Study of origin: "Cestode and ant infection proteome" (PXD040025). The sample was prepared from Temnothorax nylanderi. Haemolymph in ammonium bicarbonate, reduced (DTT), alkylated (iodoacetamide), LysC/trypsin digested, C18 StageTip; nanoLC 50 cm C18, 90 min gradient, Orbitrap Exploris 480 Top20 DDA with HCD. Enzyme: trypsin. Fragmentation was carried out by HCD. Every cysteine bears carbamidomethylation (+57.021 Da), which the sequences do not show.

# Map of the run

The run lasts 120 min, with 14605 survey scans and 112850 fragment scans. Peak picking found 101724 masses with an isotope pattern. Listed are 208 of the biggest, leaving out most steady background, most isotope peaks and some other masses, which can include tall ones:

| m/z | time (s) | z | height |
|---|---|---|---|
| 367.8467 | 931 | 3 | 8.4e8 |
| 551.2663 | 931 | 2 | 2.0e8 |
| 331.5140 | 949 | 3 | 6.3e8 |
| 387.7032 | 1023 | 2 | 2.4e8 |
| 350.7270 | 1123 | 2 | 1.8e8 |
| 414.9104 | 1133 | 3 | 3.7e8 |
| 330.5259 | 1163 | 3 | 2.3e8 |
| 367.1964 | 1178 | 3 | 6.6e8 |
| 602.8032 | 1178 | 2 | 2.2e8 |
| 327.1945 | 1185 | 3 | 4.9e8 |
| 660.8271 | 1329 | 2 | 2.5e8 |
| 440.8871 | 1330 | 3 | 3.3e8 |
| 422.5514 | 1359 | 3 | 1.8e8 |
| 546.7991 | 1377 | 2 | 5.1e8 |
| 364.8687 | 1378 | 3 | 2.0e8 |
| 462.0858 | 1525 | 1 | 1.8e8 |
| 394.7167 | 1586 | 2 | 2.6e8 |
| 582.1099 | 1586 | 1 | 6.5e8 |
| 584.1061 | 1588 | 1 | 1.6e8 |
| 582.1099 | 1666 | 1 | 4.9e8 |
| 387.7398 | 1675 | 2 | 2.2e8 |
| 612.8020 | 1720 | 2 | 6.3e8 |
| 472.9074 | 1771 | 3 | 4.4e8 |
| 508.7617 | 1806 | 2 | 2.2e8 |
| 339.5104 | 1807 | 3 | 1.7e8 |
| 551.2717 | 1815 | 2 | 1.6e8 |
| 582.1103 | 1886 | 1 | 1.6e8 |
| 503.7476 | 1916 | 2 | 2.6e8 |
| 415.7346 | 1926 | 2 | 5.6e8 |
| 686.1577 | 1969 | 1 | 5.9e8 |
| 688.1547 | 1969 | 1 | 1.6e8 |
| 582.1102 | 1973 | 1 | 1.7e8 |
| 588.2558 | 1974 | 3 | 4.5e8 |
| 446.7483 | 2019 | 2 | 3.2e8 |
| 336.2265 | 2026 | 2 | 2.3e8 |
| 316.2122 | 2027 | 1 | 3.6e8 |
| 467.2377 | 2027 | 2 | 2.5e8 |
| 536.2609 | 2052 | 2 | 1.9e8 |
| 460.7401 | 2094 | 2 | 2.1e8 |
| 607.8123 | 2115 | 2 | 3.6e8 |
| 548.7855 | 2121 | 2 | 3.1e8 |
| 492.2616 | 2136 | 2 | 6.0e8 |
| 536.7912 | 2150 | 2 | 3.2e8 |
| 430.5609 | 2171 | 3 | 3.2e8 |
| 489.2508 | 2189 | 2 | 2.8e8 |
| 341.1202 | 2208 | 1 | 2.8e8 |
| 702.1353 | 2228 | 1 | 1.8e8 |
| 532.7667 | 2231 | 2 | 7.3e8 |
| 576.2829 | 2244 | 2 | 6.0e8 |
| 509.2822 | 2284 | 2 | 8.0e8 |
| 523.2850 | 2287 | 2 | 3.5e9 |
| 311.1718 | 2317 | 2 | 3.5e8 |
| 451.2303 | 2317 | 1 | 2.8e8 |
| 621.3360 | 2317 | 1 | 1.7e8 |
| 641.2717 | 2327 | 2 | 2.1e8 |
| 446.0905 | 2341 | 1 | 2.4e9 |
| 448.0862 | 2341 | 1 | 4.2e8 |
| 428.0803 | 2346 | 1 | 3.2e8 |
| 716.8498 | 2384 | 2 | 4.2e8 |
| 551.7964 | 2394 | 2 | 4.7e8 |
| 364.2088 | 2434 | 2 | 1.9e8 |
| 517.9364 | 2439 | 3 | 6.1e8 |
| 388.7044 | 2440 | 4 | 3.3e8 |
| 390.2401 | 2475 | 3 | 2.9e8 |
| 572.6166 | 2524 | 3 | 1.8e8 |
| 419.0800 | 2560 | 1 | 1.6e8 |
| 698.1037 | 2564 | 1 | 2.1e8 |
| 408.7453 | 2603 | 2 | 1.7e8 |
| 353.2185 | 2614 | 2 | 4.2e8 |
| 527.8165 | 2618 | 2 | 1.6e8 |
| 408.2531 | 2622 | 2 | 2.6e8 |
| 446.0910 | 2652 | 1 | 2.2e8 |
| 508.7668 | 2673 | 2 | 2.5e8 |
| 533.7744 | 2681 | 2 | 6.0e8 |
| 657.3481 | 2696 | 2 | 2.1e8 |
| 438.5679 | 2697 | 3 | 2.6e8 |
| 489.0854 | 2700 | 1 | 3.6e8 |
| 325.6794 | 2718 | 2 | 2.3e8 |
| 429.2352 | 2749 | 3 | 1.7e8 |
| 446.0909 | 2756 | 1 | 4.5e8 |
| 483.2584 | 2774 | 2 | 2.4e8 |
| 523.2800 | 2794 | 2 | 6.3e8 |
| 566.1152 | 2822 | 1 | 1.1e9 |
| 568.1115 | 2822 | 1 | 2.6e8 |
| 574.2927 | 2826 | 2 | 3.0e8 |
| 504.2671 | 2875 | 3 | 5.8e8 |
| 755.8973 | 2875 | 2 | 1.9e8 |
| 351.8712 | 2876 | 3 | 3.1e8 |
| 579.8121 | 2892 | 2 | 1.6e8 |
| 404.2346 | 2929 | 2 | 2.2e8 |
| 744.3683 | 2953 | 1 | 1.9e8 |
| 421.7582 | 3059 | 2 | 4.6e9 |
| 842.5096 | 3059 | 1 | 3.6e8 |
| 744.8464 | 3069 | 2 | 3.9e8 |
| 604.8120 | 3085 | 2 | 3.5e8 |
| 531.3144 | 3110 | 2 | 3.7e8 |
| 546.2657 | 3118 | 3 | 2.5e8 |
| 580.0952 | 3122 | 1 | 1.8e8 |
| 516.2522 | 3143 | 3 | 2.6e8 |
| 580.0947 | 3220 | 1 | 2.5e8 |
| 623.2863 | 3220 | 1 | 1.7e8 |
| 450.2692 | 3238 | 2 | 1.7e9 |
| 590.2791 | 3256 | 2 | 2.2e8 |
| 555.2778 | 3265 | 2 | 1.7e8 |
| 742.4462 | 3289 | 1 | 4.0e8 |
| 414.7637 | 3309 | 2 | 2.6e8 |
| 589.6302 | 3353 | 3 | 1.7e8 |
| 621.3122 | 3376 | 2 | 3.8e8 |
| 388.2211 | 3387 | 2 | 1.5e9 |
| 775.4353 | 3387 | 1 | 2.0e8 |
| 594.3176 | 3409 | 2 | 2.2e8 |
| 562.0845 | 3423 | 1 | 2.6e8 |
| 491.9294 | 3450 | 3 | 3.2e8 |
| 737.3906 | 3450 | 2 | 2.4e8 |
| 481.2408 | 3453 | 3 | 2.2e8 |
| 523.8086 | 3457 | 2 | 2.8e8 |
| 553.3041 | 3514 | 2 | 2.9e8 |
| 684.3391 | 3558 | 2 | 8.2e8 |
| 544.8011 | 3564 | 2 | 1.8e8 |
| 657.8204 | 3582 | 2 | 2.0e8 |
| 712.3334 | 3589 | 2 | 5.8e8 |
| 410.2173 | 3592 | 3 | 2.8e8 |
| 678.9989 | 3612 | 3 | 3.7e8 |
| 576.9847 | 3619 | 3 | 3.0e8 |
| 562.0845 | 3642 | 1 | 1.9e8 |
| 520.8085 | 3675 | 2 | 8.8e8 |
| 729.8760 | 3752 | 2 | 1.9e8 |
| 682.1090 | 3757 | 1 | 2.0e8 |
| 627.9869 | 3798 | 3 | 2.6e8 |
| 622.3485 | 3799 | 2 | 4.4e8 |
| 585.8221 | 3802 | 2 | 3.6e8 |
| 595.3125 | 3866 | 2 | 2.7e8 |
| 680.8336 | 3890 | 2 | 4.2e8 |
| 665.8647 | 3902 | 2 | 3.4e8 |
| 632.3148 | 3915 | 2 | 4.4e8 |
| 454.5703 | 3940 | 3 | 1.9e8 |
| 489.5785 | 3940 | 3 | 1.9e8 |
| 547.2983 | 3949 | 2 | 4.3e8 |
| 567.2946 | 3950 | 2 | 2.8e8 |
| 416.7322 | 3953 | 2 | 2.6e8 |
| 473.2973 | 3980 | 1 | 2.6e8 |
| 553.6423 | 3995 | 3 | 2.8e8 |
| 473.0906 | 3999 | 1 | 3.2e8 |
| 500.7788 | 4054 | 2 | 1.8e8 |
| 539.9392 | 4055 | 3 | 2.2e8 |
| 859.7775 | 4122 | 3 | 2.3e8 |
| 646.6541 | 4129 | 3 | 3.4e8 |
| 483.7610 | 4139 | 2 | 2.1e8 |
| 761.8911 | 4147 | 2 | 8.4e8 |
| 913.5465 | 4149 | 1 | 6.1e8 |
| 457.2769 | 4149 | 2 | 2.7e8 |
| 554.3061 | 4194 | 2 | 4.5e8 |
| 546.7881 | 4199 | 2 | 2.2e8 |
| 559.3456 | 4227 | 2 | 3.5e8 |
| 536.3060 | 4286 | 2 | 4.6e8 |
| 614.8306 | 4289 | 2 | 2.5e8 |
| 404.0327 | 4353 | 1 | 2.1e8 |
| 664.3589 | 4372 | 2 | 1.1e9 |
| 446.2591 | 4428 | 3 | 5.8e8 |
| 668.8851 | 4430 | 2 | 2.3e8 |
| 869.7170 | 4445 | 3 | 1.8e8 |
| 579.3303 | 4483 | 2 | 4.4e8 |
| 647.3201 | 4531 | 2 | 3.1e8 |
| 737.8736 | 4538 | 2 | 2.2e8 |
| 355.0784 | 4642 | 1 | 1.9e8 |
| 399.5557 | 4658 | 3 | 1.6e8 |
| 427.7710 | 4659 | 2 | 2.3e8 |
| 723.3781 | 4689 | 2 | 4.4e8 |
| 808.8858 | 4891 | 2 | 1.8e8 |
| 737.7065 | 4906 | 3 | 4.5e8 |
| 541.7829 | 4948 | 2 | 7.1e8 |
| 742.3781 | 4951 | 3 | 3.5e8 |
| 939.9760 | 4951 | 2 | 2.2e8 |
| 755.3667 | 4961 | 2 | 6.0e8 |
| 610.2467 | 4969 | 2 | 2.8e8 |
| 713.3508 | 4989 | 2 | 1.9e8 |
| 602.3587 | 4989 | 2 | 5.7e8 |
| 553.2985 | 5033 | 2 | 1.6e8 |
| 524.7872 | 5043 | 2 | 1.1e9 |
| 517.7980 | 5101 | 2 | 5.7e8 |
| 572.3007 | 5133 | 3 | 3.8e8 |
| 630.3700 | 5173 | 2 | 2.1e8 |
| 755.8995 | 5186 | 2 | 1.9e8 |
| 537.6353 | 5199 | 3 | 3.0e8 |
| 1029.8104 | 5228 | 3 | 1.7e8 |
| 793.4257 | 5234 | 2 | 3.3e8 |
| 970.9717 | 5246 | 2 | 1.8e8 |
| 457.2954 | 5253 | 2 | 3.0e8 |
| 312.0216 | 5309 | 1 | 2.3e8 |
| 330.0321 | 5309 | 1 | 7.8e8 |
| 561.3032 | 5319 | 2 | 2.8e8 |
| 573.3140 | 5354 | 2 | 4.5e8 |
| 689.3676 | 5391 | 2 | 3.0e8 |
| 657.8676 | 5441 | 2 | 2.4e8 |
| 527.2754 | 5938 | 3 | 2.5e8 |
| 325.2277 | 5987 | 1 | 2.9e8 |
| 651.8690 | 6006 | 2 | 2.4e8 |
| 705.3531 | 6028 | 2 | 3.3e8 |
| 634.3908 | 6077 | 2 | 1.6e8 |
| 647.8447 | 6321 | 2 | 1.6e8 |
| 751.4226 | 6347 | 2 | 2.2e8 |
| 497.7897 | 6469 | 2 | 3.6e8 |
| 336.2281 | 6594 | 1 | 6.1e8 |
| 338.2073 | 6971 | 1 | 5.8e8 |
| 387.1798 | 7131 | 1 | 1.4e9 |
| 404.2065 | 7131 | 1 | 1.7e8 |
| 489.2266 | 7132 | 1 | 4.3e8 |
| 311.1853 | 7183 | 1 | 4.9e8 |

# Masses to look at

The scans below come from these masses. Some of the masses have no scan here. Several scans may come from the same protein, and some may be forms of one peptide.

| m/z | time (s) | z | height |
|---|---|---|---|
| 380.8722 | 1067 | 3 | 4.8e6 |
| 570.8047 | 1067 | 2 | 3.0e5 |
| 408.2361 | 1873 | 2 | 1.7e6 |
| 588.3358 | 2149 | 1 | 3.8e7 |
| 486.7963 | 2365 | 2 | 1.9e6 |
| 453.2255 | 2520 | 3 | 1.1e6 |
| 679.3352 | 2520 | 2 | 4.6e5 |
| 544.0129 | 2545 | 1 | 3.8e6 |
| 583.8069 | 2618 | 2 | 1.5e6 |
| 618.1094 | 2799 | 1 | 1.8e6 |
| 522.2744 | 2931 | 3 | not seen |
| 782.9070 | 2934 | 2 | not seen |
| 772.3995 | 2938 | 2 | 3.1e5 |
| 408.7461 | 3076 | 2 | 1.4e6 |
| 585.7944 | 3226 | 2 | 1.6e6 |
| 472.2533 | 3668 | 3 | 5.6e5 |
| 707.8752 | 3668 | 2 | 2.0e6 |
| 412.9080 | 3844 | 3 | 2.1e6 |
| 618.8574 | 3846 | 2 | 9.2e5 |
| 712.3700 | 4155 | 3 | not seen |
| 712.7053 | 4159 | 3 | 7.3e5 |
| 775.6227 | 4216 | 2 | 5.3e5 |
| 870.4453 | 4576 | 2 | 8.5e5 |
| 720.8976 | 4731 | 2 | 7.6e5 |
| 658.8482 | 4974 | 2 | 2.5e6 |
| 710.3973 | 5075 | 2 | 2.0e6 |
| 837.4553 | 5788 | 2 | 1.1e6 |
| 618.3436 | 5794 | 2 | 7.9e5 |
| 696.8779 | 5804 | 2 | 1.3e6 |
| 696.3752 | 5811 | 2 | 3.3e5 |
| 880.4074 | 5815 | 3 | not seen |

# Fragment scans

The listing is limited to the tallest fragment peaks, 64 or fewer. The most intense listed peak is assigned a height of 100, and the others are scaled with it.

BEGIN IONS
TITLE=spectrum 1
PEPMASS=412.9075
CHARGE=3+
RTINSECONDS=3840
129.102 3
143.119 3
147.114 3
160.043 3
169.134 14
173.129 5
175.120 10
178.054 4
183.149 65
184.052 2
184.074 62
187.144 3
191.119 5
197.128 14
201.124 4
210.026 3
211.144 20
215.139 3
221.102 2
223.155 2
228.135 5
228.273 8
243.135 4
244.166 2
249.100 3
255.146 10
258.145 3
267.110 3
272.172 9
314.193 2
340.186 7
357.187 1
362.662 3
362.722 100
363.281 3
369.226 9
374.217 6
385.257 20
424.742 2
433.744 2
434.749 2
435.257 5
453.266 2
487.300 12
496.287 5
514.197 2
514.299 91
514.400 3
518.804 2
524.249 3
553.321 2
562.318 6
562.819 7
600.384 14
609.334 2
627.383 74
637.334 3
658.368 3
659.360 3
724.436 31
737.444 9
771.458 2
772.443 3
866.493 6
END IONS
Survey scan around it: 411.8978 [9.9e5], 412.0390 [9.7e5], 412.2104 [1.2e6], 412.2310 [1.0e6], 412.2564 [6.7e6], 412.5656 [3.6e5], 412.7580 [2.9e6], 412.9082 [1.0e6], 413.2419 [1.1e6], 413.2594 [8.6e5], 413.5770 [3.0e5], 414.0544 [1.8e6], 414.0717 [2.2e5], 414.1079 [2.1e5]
Fragment ions: y1 175.120 | y3 374.217 | y4 487.300 | y5 600.384 | y6 737.444 | y6 2+ 369.226 | y7 866.493 | y7 2+ 433.744 | y9 2+ 518.804 | y10 2+ 562.318 | b2 201.124 | b3 258.145 | b6 637.334 | y3-NH3 357.187 | y7-H2O 2+ 424.742 | a2 173.129 | a6 609.334 | y10 2+ isotope 562.819
ID: ISGIEHLIAQR (highly likely, 90%)
Protein: Centromere-associated protein E isoform X1 (LOC112452028, A0A6J1PEB3, Temnothorax curvispinosus)
Looks chimeric with: VPIEIPR, 2+, precursor 412.26. Ions: b2 197.128 | y2 272.172 | y3 385.257 | y4 514.299 | y5 627.383 | y6 724.436

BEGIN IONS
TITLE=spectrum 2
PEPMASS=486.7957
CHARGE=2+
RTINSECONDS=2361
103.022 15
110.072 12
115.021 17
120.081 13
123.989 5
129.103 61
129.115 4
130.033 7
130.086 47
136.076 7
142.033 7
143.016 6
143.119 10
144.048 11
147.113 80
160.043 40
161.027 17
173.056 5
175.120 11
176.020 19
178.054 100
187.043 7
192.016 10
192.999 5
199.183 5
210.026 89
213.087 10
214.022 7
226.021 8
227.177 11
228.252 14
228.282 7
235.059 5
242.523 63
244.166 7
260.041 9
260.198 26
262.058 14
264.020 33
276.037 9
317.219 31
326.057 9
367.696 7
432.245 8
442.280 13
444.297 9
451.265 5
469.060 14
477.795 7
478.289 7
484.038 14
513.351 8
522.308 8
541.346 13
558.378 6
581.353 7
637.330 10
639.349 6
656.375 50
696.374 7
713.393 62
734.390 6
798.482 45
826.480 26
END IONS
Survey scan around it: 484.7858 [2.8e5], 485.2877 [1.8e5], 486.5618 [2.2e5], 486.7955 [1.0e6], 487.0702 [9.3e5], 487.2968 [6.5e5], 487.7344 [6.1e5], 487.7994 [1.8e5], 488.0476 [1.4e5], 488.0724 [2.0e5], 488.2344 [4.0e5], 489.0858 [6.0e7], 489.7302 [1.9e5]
Fragment ions: y1 147.113 | y2 260.198 | y3 317.219 | y4 432.245 | b4 442.280 | b5 541.346 | b6 656.375 | b7 713.393 | b8 826.480 | y1-H2O 129.103 | y1-NH3 130.086 | b6-NH3 639.349 | b7-NH3 696.374 | a1 129.115 | a5 513.351 | a8 798.482 | p-H2O 2+ 477.795
ID: RVSVVDGLK (highly likely, 90%)
Protein: Centromere-associated protein E isoform X1 (LOC112452028, A0A6J1PEB3, Temnothorax curvispinosus)

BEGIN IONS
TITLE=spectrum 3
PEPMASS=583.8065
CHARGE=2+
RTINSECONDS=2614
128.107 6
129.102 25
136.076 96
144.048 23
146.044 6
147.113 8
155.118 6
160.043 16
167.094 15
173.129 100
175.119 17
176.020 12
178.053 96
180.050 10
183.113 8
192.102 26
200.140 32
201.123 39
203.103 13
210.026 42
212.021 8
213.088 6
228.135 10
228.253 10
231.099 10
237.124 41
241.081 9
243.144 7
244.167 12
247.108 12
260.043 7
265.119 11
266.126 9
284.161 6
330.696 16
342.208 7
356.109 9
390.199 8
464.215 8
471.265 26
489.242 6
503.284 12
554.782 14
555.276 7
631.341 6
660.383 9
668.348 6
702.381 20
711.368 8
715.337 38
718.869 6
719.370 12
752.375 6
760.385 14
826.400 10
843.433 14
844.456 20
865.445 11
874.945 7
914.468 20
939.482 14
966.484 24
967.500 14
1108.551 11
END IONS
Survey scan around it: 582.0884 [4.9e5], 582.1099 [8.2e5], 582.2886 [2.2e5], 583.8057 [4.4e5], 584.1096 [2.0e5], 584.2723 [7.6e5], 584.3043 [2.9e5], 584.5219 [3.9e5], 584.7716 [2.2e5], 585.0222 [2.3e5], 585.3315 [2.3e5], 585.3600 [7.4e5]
Fragment ions: y1 147.113 | y3 390.199 | y4 503.284 | y5 631.341 | y6 702.381 | y7 865.445 | y8 966.484 | b2 201.123 | y1-H2O 129.102 | b2-H2O 183.113 | b3-H2O 284.161 | b7-NH3 760.385 | a2 173.129 | internal-TYAQ 464.215 | Y immonium 136.076
ID: TVTYAQLQDK (almost certain, 99%)
Protein: Luciferin 4-monooxygenase (DBV15_01009, A0A4S2JAD0, Temnothorax longispinosus)

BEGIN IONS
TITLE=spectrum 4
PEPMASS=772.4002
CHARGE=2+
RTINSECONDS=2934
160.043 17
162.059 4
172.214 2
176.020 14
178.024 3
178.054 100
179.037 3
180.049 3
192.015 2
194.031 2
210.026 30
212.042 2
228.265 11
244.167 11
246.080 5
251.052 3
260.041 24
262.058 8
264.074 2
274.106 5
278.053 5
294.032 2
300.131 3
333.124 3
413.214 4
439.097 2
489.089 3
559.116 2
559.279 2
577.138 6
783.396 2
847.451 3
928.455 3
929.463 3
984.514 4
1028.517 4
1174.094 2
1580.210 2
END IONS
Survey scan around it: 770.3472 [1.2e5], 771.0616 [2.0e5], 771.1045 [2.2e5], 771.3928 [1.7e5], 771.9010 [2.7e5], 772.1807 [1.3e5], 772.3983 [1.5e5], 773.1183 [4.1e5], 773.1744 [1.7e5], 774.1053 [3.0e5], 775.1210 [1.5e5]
Fragment ions: y2 244.167 | y9 847.451 | y10 984.514 | b3 333.124
ID: TACILHSSGTTGLPK selected as M+1 (highly likely, 85%)
Protein: Luciferin 4-monooxygenase (DBV15_01009, A0A4S2JAD0, Temnothorax longispinosus)

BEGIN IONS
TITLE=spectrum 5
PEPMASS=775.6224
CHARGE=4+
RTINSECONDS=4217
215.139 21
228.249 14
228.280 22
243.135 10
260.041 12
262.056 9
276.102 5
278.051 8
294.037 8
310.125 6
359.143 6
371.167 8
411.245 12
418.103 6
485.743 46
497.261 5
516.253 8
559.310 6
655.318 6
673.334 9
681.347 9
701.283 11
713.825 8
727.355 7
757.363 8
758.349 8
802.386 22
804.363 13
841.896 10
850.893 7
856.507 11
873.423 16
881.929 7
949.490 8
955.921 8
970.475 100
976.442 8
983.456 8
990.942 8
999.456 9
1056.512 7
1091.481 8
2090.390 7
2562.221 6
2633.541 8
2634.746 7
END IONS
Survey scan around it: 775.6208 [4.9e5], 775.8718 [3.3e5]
Fragment ions: y3 411.245 | y5 655.318 | y6 802.386 | y7 873.423 | y8 970.475 | y8 2+ 485.743 | b2 276.102 | b14 2+ 850.893 | b3-H2O 359.143 | b12-H2O 2+ 713.825 | b17-H2O 2+ 999.456
ID: QM(ox)TQNVQERPSEQQLDSLPAFEDHVR selected as M+1 (highly likely, 90%)
Protein: Centromere-associated protein E isoform X1 (LOC112452028, A0A6J1PEB3, Temnothorax curvispinosus)

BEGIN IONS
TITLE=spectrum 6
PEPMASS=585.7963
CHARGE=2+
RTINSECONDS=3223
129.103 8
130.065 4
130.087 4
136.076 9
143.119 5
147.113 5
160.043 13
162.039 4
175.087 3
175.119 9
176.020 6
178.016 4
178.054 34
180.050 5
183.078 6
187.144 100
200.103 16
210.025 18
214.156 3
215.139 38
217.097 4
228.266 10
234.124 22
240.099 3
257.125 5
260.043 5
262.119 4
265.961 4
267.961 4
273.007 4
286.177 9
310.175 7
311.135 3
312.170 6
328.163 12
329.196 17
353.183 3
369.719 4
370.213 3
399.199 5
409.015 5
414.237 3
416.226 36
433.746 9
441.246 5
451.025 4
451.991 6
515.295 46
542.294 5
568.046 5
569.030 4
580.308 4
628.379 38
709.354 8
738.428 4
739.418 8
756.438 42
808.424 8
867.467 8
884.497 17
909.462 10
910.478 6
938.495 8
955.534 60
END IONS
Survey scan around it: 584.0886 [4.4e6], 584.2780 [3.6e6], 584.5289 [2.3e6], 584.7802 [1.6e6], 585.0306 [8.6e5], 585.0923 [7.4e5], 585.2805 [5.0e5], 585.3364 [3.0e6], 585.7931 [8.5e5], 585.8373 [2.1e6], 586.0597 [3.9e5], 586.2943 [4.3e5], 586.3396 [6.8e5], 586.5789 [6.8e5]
Fragment ions: y1 147.113 | y2 310.175 | y5 580.308 | y6 709.354 | y7 808.424 | y8 909.462 | b2 262.119 | y1-H2O 129.103 | y1-NH3 130.087 | a2 234.124 | Y immonium 136.076
ID: NFTVENGVYK (more likely than not, 75%)
Protein: Luciferin 4-monooxygenase (DBV15_01009, A0A4S2JAD0, Temnothorax longispinosus), if the peptide is right

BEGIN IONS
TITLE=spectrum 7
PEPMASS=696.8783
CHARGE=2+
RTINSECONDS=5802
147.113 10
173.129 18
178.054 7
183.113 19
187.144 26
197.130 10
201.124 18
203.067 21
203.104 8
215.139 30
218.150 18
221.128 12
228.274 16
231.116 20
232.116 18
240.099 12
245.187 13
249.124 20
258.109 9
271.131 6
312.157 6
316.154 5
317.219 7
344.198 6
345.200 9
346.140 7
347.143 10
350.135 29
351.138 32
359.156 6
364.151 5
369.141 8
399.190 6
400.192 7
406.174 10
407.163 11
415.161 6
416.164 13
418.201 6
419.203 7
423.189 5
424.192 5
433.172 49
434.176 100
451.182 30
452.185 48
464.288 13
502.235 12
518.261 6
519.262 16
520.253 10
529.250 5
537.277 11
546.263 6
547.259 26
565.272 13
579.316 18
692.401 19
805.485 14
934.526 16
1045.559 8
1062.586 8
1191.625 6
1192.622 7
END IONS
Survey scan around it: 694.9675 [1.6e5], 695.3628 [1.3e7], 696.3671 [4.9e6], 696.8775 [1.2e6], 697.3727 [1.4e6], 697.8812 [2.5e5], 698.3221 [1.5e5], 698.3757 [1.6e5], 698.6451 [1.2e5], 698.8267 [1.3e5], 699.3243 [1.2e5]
Fragment ions: y1 147.113 | y2 218.150 | y3 317.219 | y4 464.288 | y5 579.316 | y6 692.401 | y7 805.485 | y8 934.526 | y9 1062.586 | y10 1191.625 | b2 201.124 | y9-NH3 1045.559 | b2-H2O 183.113 | b3-H2O 312.157 | a2 173.129 | internal-TEQ 359.156 | y10 isotope 1192.622
ID: VTEQELIDFVAK selected as M+1 (almost certain, 99%)
Protein: Luciferin 4-monooxygenase (DBV15_01009, A0A4S2JAD0, Temnothorax longispinosus)

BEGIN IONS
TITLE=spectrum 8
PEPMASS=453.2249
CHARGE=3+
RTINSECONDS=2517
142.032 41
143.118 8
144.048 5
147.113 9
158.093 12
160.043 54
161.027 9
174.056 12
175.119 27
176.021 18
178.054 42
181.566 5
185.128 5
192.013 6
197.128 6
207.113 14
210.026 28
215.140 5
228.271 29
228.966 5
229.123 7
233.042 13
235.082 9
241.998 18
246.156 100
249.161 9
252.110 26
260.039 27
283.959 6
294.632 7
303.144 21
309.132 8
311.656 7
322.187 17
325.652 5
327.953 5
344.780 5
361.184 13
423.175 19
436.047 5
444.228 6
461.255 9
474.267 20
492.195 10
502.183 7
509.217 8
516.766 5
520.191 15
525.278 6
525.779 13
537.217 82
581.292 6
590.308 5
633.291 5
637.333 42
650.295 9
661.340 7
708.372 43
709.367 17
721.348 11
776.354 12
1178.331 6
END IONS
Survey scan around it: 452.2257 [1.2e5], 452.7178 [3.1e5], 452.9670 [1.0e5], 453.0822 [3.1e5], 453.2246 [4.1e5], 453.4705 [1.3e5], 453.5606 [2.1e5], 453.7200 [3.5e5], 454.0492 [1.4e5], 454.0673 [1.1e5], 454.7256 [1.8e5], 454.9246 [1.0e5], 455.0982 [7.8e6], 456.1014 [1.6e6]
Fragment ions: y1 175.119 | y2 246.156 | y3 361.184 | y4 474.267 | y5 637.333 | y6 708.372 | y9 2+ 525.278 | b2 252.110 | b3 309.132 | b4 423.175 | b5 537.217 | b6 650.295 | b6 2+ 325.652 | b7 721.348 | y1-NH3 158.093 | y4-NH3 2+ 229.123 | y9-NH3 2+ 516.766 | b2-NH3 235.082 | b5-NH3 520.191 | internal-IA 185.128
ID: NHGNNIAYLDAR (almost certain, 99%)
Protein: Luciferin 4-monooxygenase (DBV15_01009, A0A4S2JAD0, Temnothorax longispinosus)

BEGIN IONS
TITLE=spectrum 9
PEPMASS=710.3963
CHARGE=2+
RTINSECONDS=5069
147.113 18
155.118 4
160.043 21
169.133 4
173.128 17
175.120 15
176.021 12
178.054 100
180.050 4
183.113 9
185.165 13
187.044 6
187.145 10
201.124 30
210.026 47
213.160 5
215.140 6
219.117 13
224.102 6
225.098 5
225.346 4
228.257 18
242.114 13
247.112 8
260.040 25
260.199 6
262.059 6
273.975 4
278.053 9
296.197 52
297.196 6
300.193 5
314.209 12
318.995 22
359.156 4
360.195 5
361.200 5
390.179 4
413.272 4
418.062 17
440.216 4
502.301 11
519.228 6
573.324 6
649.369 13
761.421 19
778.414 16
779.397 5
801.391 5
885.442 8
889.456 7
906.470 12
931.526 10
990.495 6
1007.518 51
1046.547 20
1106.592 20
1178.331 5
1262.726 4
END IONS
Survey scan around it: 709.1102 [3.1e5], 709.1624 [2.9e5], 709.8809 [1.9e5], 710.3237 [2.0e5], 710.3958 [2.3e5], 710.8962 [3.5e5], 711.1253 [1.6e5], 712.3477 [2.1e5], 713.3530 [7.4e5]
Fragment ions: y1 147.113 | y2 260.199 | y4 502.301 | y5 649.369 | y6 778.414 | y7 906.470 | y8 1007.518 | y9 1106.592 | b2 201.124 | b3 314.209 | b4 413.272 | y8-NH3 990.495 | b2-H2O 183.113 | b3-H2O 296.197 | a2 173.128 | internal-SLV 300.193 | internal-TQE 359.156 | internal-FNQ 390.179
ID: LSLVTQEFNQIK (almost certain, 99%)
Protein: Centromere-associated protein E isoform X1 (LOC112452028, A0A6J1PEB3, Temnothorax curvispinosus)

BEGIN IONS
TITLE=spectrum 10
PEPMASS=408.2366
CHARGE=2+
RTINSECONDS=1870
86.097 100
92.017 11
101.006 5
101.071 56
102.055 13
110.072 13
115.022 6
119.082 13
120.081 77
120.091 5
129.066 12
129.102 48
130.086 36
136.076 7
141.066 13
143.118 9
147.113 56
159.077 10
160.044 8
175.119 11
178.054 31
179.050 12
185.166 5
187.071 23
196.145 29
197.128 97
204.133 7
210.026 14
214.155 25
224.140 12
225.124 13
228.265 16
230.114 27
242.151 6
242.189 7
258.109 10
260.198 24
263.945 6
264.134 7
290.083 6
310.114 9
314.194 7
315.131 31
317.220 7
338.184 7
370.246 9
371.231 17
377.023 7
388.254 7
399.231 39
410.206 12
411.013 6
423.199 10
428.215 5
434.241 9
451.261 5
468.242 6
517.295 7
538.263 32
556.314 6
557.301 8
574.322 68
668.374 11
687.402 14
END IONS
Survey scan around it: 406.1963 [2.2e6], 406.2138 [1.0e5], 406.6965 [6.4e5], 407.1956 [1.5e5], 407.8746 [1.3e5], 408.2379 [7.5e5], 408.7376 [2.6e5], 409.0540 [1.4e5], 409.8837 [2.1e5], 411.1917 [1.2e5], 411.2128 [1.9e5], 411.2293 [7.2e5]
Fragment ions: y1 147.113 | y2 260.198 | y3 388.254 | y4 517.295 | y5 574.322 | y6 687.402 | b2 242.151 | b4 428.215 | y1-H2O 129.102 | y1-NH3 130.086 | y3-H2O 370.246 | y3-NH3 371.231 | y5-H2O 556.314 | y5-NH3 557.301 | b2-H2O 224.140 | b2-NH3 225.124 | b4-H2O 410.206 | b5-H2O 538.263 | a1 101.071 | a2 214.155 | p-H2O 2+ 399.231 | internal-GE-CO 159.077 | internal-GE 187.071 | internal-EQ-CO 230.114 | internal-EQ 258.109 | internal-GEQ 315.131 | L/I immonium 86.097 | E immonium 102.055
ID: QLGEQLK (almost certain, 99%)
Protein: Centromere-associated protein E isoform X1 (LOC112452028, A0A6J1PEB3, Temnothorax curvispinosus)

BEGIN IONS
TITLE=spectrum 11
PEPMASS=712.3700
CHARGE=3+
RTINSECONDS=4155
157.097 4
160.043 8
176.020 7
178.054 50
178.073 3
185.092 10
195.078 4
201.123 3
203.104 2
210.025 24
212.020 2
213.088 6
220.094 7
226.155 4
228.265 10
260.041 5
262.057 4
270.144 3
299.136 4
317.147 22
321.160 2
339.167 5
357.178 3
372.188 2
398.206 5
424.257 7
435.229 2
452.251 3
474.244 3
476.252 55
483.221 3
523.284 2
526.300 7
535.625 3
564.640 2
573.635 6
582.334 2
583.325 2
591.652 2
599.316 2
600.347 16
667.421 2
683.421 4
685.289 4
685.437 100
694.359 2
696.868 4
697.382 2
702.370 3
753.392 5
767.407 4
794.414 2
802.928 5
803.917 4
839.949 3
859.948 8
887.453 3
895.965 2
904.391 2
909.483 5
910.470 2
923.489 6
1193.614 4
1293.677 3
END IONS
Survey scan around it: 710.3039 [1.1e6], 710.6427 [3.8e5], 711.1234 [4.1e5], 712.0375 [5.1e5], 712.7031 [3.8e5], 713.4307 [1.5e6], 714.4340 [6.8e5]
Fragment ions: y2 220.094 | y3 317.147 | b2 226.155 | b4 398.206 | b5 526.300 | b14 2+ 767.407 | b15 2+ 802.928 | b16 2+ 859.948 | b17 2+ 909.483 | y3-H2O 299.136 | b15-NH3 2+ 794.414
ID: KPDGKPPLDFTSHIANVPSN selected as M+1 (highly likely, 90%)
Protein: Centromere-associated protein E isoform X1 (LOC112452028, A0A6J1PEB3, Temnothorax curvispinosus)

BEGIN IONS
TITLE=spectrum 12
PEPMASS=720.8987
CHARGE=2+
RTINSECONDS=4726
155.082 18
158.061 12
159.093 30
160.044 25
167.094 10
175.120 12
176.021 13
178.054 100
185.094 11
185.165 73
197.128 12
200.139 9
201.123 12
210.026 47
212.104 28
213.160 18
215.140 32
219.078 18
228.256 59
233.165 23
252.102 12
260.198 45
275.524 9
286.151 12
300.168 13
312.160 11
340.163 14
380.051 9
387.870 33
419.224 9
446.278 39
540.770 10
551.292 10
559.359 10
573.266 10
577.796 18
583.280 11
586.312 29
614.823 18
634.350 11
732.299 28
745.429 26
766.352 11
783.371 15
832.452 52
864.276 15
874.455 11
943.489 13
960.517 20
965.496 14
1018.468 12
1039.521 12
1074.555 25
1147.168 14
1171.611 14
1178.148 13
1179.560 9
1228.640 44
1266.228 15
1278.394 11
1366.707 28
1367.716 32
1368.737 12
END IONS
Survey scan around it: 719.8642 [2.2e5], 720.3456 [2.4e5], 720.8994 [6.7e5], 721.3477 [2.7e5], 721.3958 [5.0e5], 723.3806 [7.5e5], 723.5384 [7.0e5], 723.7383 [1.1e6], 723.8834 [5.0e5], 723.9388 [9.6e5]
Fragment ions: y2 260.198 | y3 446.278 | y4 559.359 | y6 745.429 | y7 832.452 | y8 960.517 | y9 1074.555 | y10 1171.611 | y10 2+ 586.312 | y11 1228.640 | y11 2+ 614.823 | b2 213.160 | y8-NH3 943.489 | y10-NH3 2+ 577.796 | a2 185.165 | internal-PNQ 340.163 | W immonium 159.093
ID: VLGPNQSGELWIK (about even, 50%); VLGPNQSGEIWIK (about even, 50%)
The I/L forms fit the peaks equally well.
Protein: Luciferin 4-monooxygenase (DBV15_01009, A0A4S2JAD0, Temnothorax longispinosus)

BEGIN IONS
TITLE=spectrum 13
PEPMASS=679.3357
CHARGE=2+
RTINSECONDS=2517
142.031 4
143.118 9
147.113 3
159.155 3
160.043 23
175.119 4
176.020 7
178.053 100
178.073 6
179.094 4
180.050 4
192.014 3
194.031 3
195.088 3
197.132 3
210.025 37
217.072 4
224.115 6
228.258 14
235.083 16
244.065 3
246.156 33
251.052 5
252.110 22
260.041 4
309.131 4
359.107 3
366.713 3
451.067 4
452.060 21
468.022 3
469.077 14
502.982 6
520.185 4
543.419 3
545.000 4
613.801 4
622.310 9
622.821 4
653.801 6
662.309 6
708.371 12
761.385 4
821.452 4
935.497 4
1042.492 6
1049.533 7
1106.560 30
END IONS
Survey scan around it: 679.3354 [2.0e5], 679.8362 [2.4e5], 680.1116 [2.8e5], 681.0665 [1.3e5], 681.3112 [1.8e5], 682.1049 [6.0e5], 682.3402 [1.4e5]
Same neutral mass as scan 8, in a different charge state and at about the same time. Shared peaks include scan 8's b2, b3, y1, y2 and y6.
Fragment ions: y1 175.119 | y2 246.156 | y6 708.371 | y7 821.452 | y8 935.497 | y9 1049.533 | y10 1106.560 | y11 2+ 622.310 | b2 252.110 | b3 309.131 | y11-NH3 2+ 613.801 | b2-NH3 235.083 | a2 224.115
ID: NHGNNIAYLDAR (almost certain, 99%)
Protein: Luciferin 4-monooxygenase (DBV15_01009, A0A4S2JAD0, Temnothorax longispinosus)

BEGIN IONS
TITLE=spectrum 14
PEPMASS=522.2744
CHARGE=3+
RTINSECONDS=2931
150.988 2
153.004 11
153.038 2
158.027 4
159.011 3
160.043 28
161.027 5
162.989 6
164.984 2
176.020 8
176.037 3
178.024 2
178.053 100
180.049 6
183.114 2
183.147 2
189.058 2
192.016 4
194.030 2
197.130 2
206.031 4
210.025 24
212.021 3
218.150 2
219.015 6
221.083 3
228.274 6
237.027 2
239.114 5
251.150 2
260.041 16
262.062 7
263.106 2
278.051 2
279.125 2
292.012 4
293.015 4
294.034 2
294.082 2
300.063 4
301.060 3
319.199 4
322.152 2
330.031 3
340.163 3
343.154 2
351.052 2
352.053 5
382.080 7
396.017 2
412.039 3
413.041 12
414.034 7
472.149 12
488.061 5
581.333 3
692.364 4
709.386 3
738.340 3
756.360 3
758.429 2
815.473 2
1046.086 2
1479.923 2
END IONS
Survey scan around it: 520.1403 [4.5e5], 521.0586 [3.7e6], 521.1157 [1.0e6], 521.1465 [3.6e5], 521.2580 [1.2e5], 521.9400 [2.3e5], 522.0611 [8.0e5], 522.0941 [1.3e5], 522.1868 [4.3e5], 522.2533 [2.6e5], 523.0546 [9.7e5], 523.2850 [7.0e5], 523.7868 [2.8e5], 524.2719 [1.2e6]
Fragment ions: y2 218.150 | y3 319.199 | y5 581.333 | y6 709.386 | b2 239.114 | b3 340.163 | b7 756.360 | y6-NH3 692.364 | b3-H2O 322.152 | b7-H2O 738.340
ID: THTISSEVQYVTAK selected as M+1 (highly likely, 90%)
Protein: Centromere-associated protein E isoform X1 (LOC112452028, A0A6J1PEB3, Temnothorax curvispinosus)

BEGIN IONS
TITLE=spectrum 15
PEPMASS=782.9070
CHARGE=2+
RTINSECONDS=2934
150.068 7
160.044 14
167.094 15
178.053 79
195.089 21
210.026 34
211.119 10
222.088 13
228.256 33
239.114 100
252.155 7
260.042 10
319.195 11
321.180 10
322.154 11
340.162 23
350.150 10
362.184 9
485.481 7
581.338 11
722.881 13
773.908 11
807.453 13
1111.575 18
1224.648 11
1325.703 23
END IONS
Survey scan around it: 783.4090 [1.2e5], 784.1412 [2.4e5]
Fragment ions: y3 319.195 | y5 581.338 | y10 1111.575 | y11 1224.648 | y12 1325.703 | b2 239.114 | b3 340.162 | y13-H2O 2+ 722.881 | b3-H2O 322.154 | a2 211.119
ID: THTISSEVQYVTAK selected as M+1 (highly likely, 90%)
Protein: Centromere-associated protein E isoform X1 (LOC112452028, A0A6J1PEB3, Temnothorax curvispinosus)

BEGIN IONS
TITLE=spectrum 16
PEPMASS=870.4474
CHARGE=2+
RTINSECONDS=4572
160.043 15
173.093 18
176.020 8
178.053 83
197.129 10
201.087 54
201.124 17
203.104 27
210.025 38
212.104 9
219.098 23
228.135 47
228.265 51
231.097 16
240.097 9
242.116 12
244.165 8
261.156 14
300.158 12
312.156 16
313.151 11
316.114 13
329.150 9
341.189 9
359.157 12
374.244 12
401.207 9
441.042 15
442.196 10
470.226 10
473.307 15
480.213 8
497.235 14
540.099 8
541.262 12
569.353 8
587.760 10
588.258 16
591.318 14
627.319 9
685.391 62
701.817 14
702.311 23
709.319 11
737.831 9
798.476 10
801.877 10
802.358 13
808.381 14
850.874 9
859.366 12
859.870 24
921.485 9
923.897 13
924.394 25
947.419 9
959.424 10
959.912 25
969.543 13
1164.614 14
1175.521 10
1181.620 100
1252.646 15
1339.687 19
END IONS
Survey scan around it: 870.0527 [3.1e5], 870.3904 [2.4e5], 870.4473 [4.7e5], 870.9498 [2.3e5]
Fragment ions: y2 261.156 | y3 374.244 | y4 473.307 | y6 685.391 | y7 798.476 | y9 969.543 | y11 1181.620 | y11 2+ 591.318 | y12 1252.646 | y13 1339.687 | b2 201.087 | b3 300.158 | b4 401.207 | b5-H2O 470.226 | b6-H2O 541.262 | b10-H2O 924.394 | a2 173.093 | internal-PDV 312.156 | internal-PDGNL 497.235
ID: AEVTSAPDGNLPDVLNK (almost certain, 99%)
Protein: Centromere-associated protein E isoform X1 (LOC112452028, A0A6J1PEB3, Temnothorax curvispinosus)

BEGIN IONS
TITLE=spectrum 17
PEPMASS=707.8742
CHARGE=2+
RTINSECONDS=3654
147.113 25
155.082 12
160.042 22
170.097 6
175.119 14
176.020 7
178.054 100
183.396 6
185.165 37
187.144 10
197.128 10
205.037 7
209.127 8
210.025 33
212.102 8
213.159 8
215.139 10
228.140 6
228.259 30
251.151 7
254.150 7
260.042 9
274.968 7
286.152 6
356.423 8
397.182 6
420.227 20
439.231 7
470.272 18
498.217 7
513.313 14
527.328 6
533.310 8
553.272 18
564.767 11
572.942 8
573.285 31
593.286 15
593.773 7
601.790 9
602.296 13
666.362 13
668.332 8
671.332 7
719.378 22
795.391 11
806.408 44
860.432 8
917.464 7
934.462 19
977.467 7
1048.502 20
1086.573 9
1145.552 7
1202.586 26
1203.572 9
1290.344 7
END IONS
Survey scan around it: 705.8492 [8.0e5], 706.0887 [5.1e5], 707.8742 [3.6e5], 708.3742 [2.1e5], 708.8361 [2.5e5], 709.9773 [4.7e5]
Fragment ions: y1 147.113 | y3 420.227 | y4 533.310 | y6 719.378 | y7 806.408 | y8 934.462 | y9 1048.502 | y10 1145.552 | y10 2+ 573.285 | y11 1202.586 | y11 2+ 601.790 | b2 213.159 | y10-NH3 2+ 564.767 | y11-NH3 2+ 593.286 | a2 185.165 | internal-GPNQ 397.182 | y11 2+ isotope 602.296
ID: VLGPNQSGEICIK (almost certain, 99%)
Protein: Luciferin 4-monooxygenase (DBV15_01009, A0A4S2JAD0, Temnothorax longispinosus)

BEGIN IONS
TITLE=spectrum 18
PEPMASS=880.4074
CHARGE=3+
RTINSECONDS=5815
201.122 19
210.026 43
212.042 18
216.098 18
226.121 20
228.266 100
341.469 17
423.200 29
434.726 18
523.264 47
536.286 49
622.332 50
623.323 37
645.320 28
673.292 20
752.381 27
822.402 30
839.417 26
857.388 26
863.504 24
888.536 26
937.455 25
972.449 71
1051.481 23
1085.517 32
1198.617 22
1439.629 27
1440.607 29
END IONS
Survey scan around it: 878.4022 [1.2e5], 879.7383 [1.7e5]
Fragment ions: y4 523.264 | y5 622.332 | y7 822.402 | y8 937.455 | y9 1051.481 | b4 423.200 | b5 536.286 | b6 623.323 | b9 972.449 | b10 1085.517 | b11 1198.617 | b7-H2O 752.381 | b8-H2O 839.417 | internal-IS 201.122
ID: HVDAISFSDILNNCNDAEVSNFR selected as M+2 (highly likely, 85%); HVDAISFSDILN(deam)NCNDAEVSNFR selected as M+1 (less likely, 10%); HVDAISFSDILNN(deam)CNDAEVSNFR selected as M+1 (less likely, 5%)
Either deamidation, or the instrument picked a heavier isotope.
Protein: Luciferin 4-monooxygenase (DBV15_01009, A0A4S2JAD0, Temnothorax longispinosus)

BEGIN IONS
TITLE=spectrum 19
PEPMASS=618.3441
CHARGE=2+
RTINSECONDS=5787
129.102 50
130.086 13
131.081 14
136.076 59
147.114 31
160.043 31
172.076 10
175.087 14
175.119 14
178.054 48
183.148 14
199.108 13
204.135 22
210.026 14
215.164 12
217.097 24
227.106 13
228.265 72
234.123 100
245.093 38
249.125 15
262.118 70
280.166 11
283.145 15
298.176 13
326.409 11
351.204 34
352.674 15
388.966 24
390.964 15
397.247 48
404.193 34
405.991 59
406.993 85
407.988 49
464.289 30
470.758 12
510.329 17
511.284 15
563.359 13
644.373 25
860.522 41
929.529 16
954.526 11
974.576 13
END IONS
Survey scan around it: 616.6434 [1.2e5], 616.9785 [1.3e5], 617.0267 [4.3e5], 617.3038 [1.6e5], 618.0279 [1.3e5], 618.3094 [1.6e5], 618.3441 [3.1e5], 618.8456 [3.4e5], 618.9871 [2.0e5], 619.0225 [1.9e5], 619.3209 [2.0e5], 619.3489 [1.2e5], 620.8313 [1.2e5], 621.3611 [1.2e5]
Fragment ions: y1 147.114 | y2 204.135 | y3 351.204 | y4 464.289 | y5 563.359 | y8 860.522 | y9 974.576 | b2 262.118 | y1-H2O 129.102 | y1-NH3 130.086 | b2-NH3 245.093 | a2 234.123 | internal-PTV-H2O 280.166 | internal-PTV 298.176 | internal-PTVV 397.247 | internal-PTVVI 510.329
ID: NFNPTVVIFGK (almost certain, 99%)
Protein: Luciferin 4-monooxygenase (DBV15_01009, A0A4S2JAD0, Temnothorax longispinosus)

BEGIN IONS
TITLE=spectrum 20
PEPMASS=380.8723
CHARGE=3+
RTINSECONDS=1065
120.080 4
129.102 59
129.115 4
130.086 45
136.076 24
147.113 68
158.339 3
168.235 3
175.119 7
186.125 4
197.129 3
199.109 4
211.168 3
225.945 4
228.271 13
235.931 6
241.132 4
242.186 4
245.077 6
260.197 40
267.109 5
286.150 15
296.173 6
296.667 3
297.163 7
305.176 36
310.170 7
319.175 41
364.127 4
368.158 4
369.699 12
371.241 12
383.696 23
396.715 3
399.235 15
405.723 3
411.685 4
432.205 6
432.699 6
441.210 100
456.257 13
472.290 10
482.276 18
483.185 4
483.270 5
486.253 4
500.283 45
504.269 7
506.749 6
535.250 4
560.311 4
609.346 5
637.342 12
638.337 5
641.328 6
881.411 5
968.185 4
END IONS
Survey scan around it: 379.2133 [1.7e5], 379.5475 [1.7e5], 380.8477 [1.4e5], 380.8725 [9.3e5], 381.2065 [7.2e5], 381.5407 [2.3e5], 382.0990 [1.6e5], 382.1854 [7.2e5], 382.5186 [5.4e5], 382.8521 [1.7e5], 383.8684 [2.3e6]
Fragment ions: y1 147.113 | y2 260.197 | y4 504.269 | y5 641.328 | b2 286.150 | b3 399.235 | b4 500.283 | b5 637.342 | b5 2+ 319.175 | b6 2+ 383.696 | b7 881.411 | b7 2+ 441.210 | y1-H2O 129.102 | y1-NH3 130.086 | y2-H2O 242.186 | y4-H2O 486.253 | b4-H2O 482.276 | b5-H2O 2+ 310.170 | b7-H2O 2+ 432.205 | b7-NH3 2+ 432.699 | a1 129.115 | a3 371.241 | a4 472.290 | a5 609.346 | internal-ED 245.077 | internal-HE 267.109 | internal-THE 368.158 | internal-THED 483.185
ID: REITHEDIK (almost certain, 99%)
Protein: Centromere-associated protein E isoform X1 (LOC112452028, A0A6J1PEB3, Temnothorax curvispinosus)

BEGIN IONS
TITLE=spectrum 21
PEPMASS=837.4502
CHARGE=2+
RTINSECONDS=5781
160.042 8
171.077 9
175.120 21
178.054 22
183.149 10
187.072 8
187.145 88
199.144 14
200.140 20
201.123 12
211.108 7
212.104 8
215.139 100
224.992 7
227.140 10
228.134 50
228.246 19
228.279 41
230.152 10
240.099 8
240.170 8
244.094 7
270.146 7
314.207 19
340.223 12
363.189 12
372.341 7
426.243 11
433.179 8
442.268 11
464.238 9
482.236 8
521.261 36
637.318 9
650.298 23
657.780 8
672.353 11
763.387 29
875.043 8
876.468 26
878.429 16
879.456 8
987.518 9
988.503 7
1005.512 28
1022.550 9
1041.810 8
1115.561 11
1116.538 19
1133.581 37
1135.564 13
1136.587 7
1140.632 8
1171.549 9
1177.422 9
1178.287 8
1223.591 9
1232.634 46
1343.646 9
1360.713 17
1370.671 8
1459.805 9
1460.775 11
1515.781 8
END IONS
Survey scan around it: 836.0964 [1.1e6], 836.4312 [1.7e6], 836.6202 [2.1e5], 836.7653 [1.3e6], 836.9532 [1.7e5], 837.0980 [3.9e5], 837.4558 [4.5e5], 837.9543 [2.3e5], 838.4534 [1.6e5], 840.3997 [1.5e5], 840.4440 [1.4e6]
Fragment ions: y3 363.189 | y4 464.238 | y5 521.261 | y6 650.298 | y7 763.387 | y8 876.468 | y9 1005.512 | y10 1133.581 | y11 1232.634 | y12 1360.713 | b2 215.139 | b3 314.207 | b4 442.268 | y9-H2O 987.518 | y9-NH3 988.503 | y10-H2O 1115.561 | y10-NH3 1116.538 | y12-NH3 1343.646 | a2 187.145 | internal-EG 187.072 | internal-VQ-CO 200.140 | internal-VQ 228.134
ID: TLVQVQELLEGTSEK (almost certain, 99%)
Protein: Centromere-associated protein E isoform X1 (LOC112452028, A0A6J1PEB3, Temnothorax curvispinosus)

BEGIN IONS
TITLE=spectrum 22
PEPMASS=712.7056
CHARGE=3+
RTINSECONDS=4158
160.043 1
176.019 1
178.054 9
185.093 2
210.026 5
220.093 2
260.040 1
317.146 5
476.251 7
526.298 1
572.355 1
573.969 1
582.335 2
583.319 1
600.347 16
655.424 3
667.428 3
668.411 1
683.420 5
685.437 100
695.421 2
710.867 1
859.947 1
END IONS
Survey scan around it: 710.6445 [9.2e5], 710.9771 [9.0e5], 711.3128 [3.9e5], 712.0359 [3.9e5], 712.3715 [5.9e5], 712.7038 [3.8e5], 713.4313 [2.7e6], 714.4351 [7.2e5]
Fragment ions: y2 220.093 | y3 317.146 | b5 526.298 | b13 2+ 710.867 | b16 2+ 859.947
ID: KPDGKPPLDFTSHIANVPSN selected as M+2 (highly likely, 90%)
Protein: Centromere-associated protein E isoform X1 (LOC112452028, A0A6J1PEB3, Temnothorax curvispinosus)

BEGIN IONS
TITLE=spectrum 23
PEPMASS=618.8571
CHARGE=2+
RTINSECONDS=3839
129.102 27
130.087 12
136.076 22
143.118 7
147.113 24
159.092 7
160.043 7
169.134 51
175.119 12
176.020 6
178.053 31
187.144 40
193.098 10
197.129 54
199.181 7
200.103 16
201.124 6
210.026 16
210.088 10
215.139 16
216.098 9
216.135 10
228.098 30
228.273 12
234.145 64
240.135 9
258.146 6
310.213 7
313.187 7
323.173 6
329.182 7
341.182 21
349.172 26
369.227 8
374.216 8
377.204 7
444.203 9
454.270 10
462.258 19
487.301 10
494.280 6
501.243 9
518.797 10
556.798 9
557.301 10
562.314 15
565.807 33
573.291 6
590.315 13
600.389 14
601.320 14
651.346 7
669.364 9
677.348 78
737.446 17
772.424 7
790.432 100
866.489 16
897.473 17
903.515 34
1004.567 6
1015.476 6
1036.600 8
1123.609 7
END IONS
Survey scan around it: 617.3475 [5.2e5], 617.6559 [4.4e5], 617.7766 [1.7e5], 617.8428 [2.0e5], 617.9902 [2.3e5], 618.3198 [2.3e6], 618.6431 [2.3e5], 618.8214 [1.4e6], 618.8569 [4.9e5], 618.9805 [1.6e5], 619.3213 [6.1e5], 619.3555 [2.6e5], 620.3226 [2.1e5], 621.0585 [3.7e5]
Same neutral mass as scan 1, at another charge and at about the same time. Shared peaks include scan 1's y3, y4, y5, y6, y6 2+, y7, y9 2+ and y10 2+.
Fragment ions: y1 175.119 | y3 374.216 | y4 487.301 | y5 600.389 | y6 737.446 | y6 2+ 369.227 | y7 866.489 | y9 1036.600 | y9 2+ 518.797 | y10 2+ 562.314 | b2 201.124 | b3 258.146 | b3-H2O 240.135
ID: ISGIEHLIAQR (highly likely, 90%)
Protein: Centromere-associated protein E isoform X1 (LOC112452028, A0A6J1PEB3, Temnothorax curvispinosus)

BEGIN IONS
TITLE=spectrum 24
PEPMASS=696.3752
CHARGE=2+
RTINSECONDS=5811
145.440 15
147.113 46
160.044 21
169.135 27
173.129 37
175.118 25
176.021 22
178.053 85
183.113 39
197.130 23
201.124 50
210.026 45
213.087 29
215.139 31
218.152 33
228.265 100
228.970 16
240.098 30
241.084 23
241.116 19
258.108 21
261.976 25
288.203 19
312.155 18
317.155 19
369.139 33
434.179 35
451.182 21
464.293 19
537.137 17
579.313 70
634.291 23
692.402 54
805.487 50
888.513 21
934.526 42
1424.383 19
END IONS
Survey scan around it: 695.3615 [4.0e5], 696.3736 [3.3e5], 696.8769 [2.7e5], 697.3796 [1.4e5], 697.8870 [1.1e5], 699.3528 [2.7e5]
Fragment ions: y1 147.113 | y2 218.152 | y4 464.293 | y5 579.313 | y6 692.402 | y7 805.487 | y8 934.526 | b2 201.124 | b2-H2O 183.113 | b3-H2O 312.155 | a2 173.129
ID: VTEQELIDFVAK (almost certain, 99%)
Protein: Luciferin 4-monooxygenase (DBV15_01009, A0A4S2JAD0, Temnothorax longispinosus)

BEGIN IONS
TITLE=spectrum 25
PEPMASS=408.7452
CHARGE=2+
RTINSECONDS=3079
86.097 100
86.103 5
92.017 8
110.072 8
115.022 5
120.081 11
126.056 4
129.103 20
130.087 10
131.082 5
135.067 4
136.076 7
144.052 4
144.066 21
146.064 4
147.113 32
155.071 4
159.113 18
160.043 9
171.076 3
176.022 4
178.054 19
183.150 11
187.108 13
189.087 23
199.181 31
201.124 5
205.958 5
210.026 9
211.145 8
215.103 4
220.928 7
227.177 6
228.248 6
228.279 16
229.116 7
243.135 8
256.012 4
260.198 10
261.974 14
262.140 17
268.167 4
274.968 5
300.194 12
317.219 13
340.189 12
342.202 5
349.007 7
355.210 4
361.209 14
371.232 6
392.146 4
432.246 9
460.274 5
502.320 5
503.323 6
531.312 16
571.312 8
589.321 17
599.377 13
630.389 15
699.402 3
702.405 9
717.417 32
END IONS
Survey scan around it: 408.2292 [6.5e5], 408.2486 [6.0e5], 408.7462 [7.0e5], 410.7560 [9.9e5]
Compared with scan 2, the neutral mass is about 156.10 Da lighter. The peaks in common include scan 2's y1, y2, y3 and y4.
Fragment ions: y1 147.113 | y2 260.198 | y3 317.219 | y4 432.246 | y5 531.312 | y6 630.389 | y7 717.417 | b2 187.108 | y1-H2O 129.103 | y1-NH3 130.087 | y3-NH3 300.194 | y7-H2O 699.402 | b3-H2O 268.167 | a2 159.113 | L/I immonium 86.097
ID: VSVVDGLK (almost certain, 99%)
Protein: Centromere-associated protein E isoform X1 (LOC112452028, A0A6J1PEB3, Temnothorax curvispinosus)

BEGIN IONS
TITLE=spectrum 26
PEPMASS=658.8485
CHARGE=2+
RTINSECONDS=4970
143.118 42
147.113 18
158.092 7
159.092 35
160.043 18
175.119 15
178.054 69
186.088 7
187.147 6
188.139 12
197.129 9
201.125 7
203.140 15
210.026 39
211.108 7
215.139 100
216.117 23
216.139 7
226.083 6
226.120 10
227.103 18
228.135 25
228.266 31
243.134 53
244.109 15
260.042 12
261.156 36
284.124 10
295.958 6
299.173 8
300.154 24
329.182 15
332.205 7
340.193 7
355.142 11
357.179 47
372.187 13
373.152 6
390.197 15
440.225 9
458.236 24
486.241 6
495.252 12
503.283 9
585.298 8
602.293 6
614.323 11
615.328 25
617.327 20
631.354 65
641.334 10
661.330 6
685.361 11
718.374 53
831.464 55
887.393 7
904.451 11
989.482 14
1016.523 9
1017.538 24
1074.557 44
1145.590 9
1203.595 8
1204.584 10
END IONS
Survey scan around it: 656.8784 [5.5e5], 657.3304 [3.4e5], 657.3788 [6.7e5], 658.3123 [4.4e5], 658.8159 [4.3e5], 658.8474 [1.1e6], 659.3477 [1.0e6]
Fragment ions: y1 147.113 | y2 261.156 | y3 390.197 | y4 503.283 | y5 617.327 | y6 718.374 | y7 831.464 | y8 1017.538 | y9 1074.557 | y10 1203.595 | b2 243.134 | b3 300.154 | b4 486.241 | y3-H2O 372.187 | a2 215.139 | internal-NI 228.135 | internal-GW 244.109 | internal-LTN 329.182 | internal-EGW-H2O 355.142 | internal-NIE 357.179 | internal-EGW 373.152 | W immonium 159.092
ID: LEGWLTNIENK (almost certain, 99%)
Protein: Centromere-associated protein E isoform X1 (LOC112452028, A0A6J1PEB3, Temnothorax curvispinosus)

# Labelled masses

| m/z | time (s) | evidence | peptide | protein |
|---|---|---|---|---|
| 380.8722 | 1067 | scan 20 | REITHEDIK | Centromere-associated protein E isoform X1 (A0A6J1PEB3) |
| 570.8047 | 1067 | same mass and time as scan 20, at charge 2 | REITHEDIK | Centromere-associated protein E isoform X1 (A0A6J1PEB3) |
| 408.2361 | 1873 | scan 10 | QLGEQLK | Centromere-associated protein E isoform X1 (A0A6J1PEB3) |
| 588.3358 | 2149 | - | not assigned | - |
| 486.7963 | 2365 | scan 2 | RVSVVDGLK | Centromere-associated protein E isoform X1 (A0A6J1PEB3) |
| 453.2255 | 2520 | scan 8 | NHGNNIAYLDAR | Luciferin 4-monooxygenase (A0A4S2JAD0) |
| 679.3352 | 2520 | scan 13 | NHGNNIAYLDAR | Luciferin 4-monooxygenase (A0A4S2JAD0) |
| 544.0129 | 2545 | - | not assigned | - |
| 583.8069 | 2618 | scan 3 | TVTYAQLQDK | Luciferin 4-monooxygenase (A0A4S2JAD0) |
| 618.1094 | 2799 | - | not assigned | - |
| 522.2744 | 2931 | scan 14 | THTISSEVQYVTAK selected as M+1 | Centromere-associated protein E isoform X1 (A0A6J1PEB3) |
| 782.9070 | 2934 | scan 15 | THTISSEVQYVTAK selected as M+1 | Centromere-associated protein E isoform X1 (A0A6J1PEB3) |
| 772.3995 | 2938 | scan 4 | TACILHSSGTTGLPK selected as M+1 | Luciferin 4-monooxygenase (A0A4S2JAD0) |
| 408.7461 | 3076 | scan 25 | VSVVDGLK | Centromere-associated protein E isoform X1 (A0A6J1PEB3) |
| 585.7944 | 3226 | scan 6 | NFTVENGVYK (uncertain) | Luciferin 4-monooxygenase (A0A4S2JAD0), if the peptide is right |
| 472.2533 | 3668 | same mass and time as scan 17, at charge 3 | VLGPNQSGEICIK | Luciferin 4-monooxygenase (A0A4S2JAD0) |
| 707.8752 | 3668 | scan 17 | VLGPNQSGEICIK | Luciferin 4-monooxygenase (A0A4S2JAD0) |
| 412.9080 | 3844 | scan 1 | ISGIEHLIAQR | Centromere-associated protein E isoform X1 (A0A6J1PEB3) |
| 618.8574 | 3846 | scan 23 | ISGIEHLIAQR | Centromere-associated protein E isoform X1 (A0A6J1PEB3) |
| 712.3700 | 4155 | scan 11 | KPDGKPPLDFTSHIANVPSN selected as M+1 | Centromere-associated protein E isoform X1 (A0A6J1PEB3) |
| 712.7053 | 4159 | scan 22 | KPDGKPPLDFTSHIANVPSN selected as M+2 | Centromere-associated protein E isoform X1 (A0A6J1PEB3) |
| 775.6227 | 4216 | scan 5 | QM(ox)TQNVQERPSEQQLDSLPAFEDHVR selected as M+1 | Centromere-associated protein E isoform X1 (A0A6J1PEB3) |
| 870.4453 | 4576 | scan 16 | AEVTSAPDGNLPDVLNK | Centromere-associated protein E isoform X1 (A0A6J1PEB3) |
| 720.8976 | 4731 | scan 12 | VLGPNQSGELWIK (I or L uncertain) | Luciferin 4-monooxygenase (A0A4S2JAD0) |
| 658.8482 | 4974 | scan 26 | LEGWLTNIENK | Centromere-associated protein E isoform X1 (A0A6J1PEB3) |
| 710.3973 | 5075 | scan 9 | LSLVTQEFNQIK | Centromere-associated protein E isoform X1 (A0A6J1PEB3) |
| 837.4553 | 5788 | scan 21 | TLVQVQELLEGTSEK | Centromere-associated protein E isoform X1 (A0A6J1PEB3) |
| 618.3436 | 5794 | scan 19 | NFNPTVVIFGK | Luciferin 4-monooxygenase (A0A4S2JAD0) |
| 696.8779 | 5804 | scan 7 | VTEQELIDFVAK selected as M+1 | Luciferin 4-monooxygenase (A0A4S2JAD0) |
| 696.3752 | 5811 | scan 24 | VTEQELIDFVAK | Luciferin 4-monooxygenase (A0A4S2JAD0) |
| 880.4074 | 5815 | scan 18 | HVDAISFSDILNNCNDAEVSNFR selected as M+2 | Luciferin 4-monooxygenase (A0A4S2JAD0) |

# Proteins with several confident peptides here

- Scans 1, 2, 5, 9, 10, 11, 14, 15, 16, 20, 21, 22, 23, 25 and 26: 12 peptides of Centromere-associated protein E isoform X1 (LOC112452028, A0A6J1PEB3, Temnothorax curvispinosus). These scans cover residues 21-29, 55-61, 70-78, 88-98, 120-130, 138-154, 191-204, 217-257, 476-487 and 533-552 of its 552 residues.
- Scans 3, 4, 7, 8, 12, 13, 17, 18, 19 and 24: 8 peptides of Luciferin 4-monooxygenase (DBV15_01009, A0A4S2JAD0, Temnothorax longispinosus). These scans cover residues 1167-1179, 1358-1369, 1373-1382, 1955-1977, 1987-2001, 2280-2291, 2455-2465 and 3623-3635 of its 3840 residues. Scan 6 may belong here too.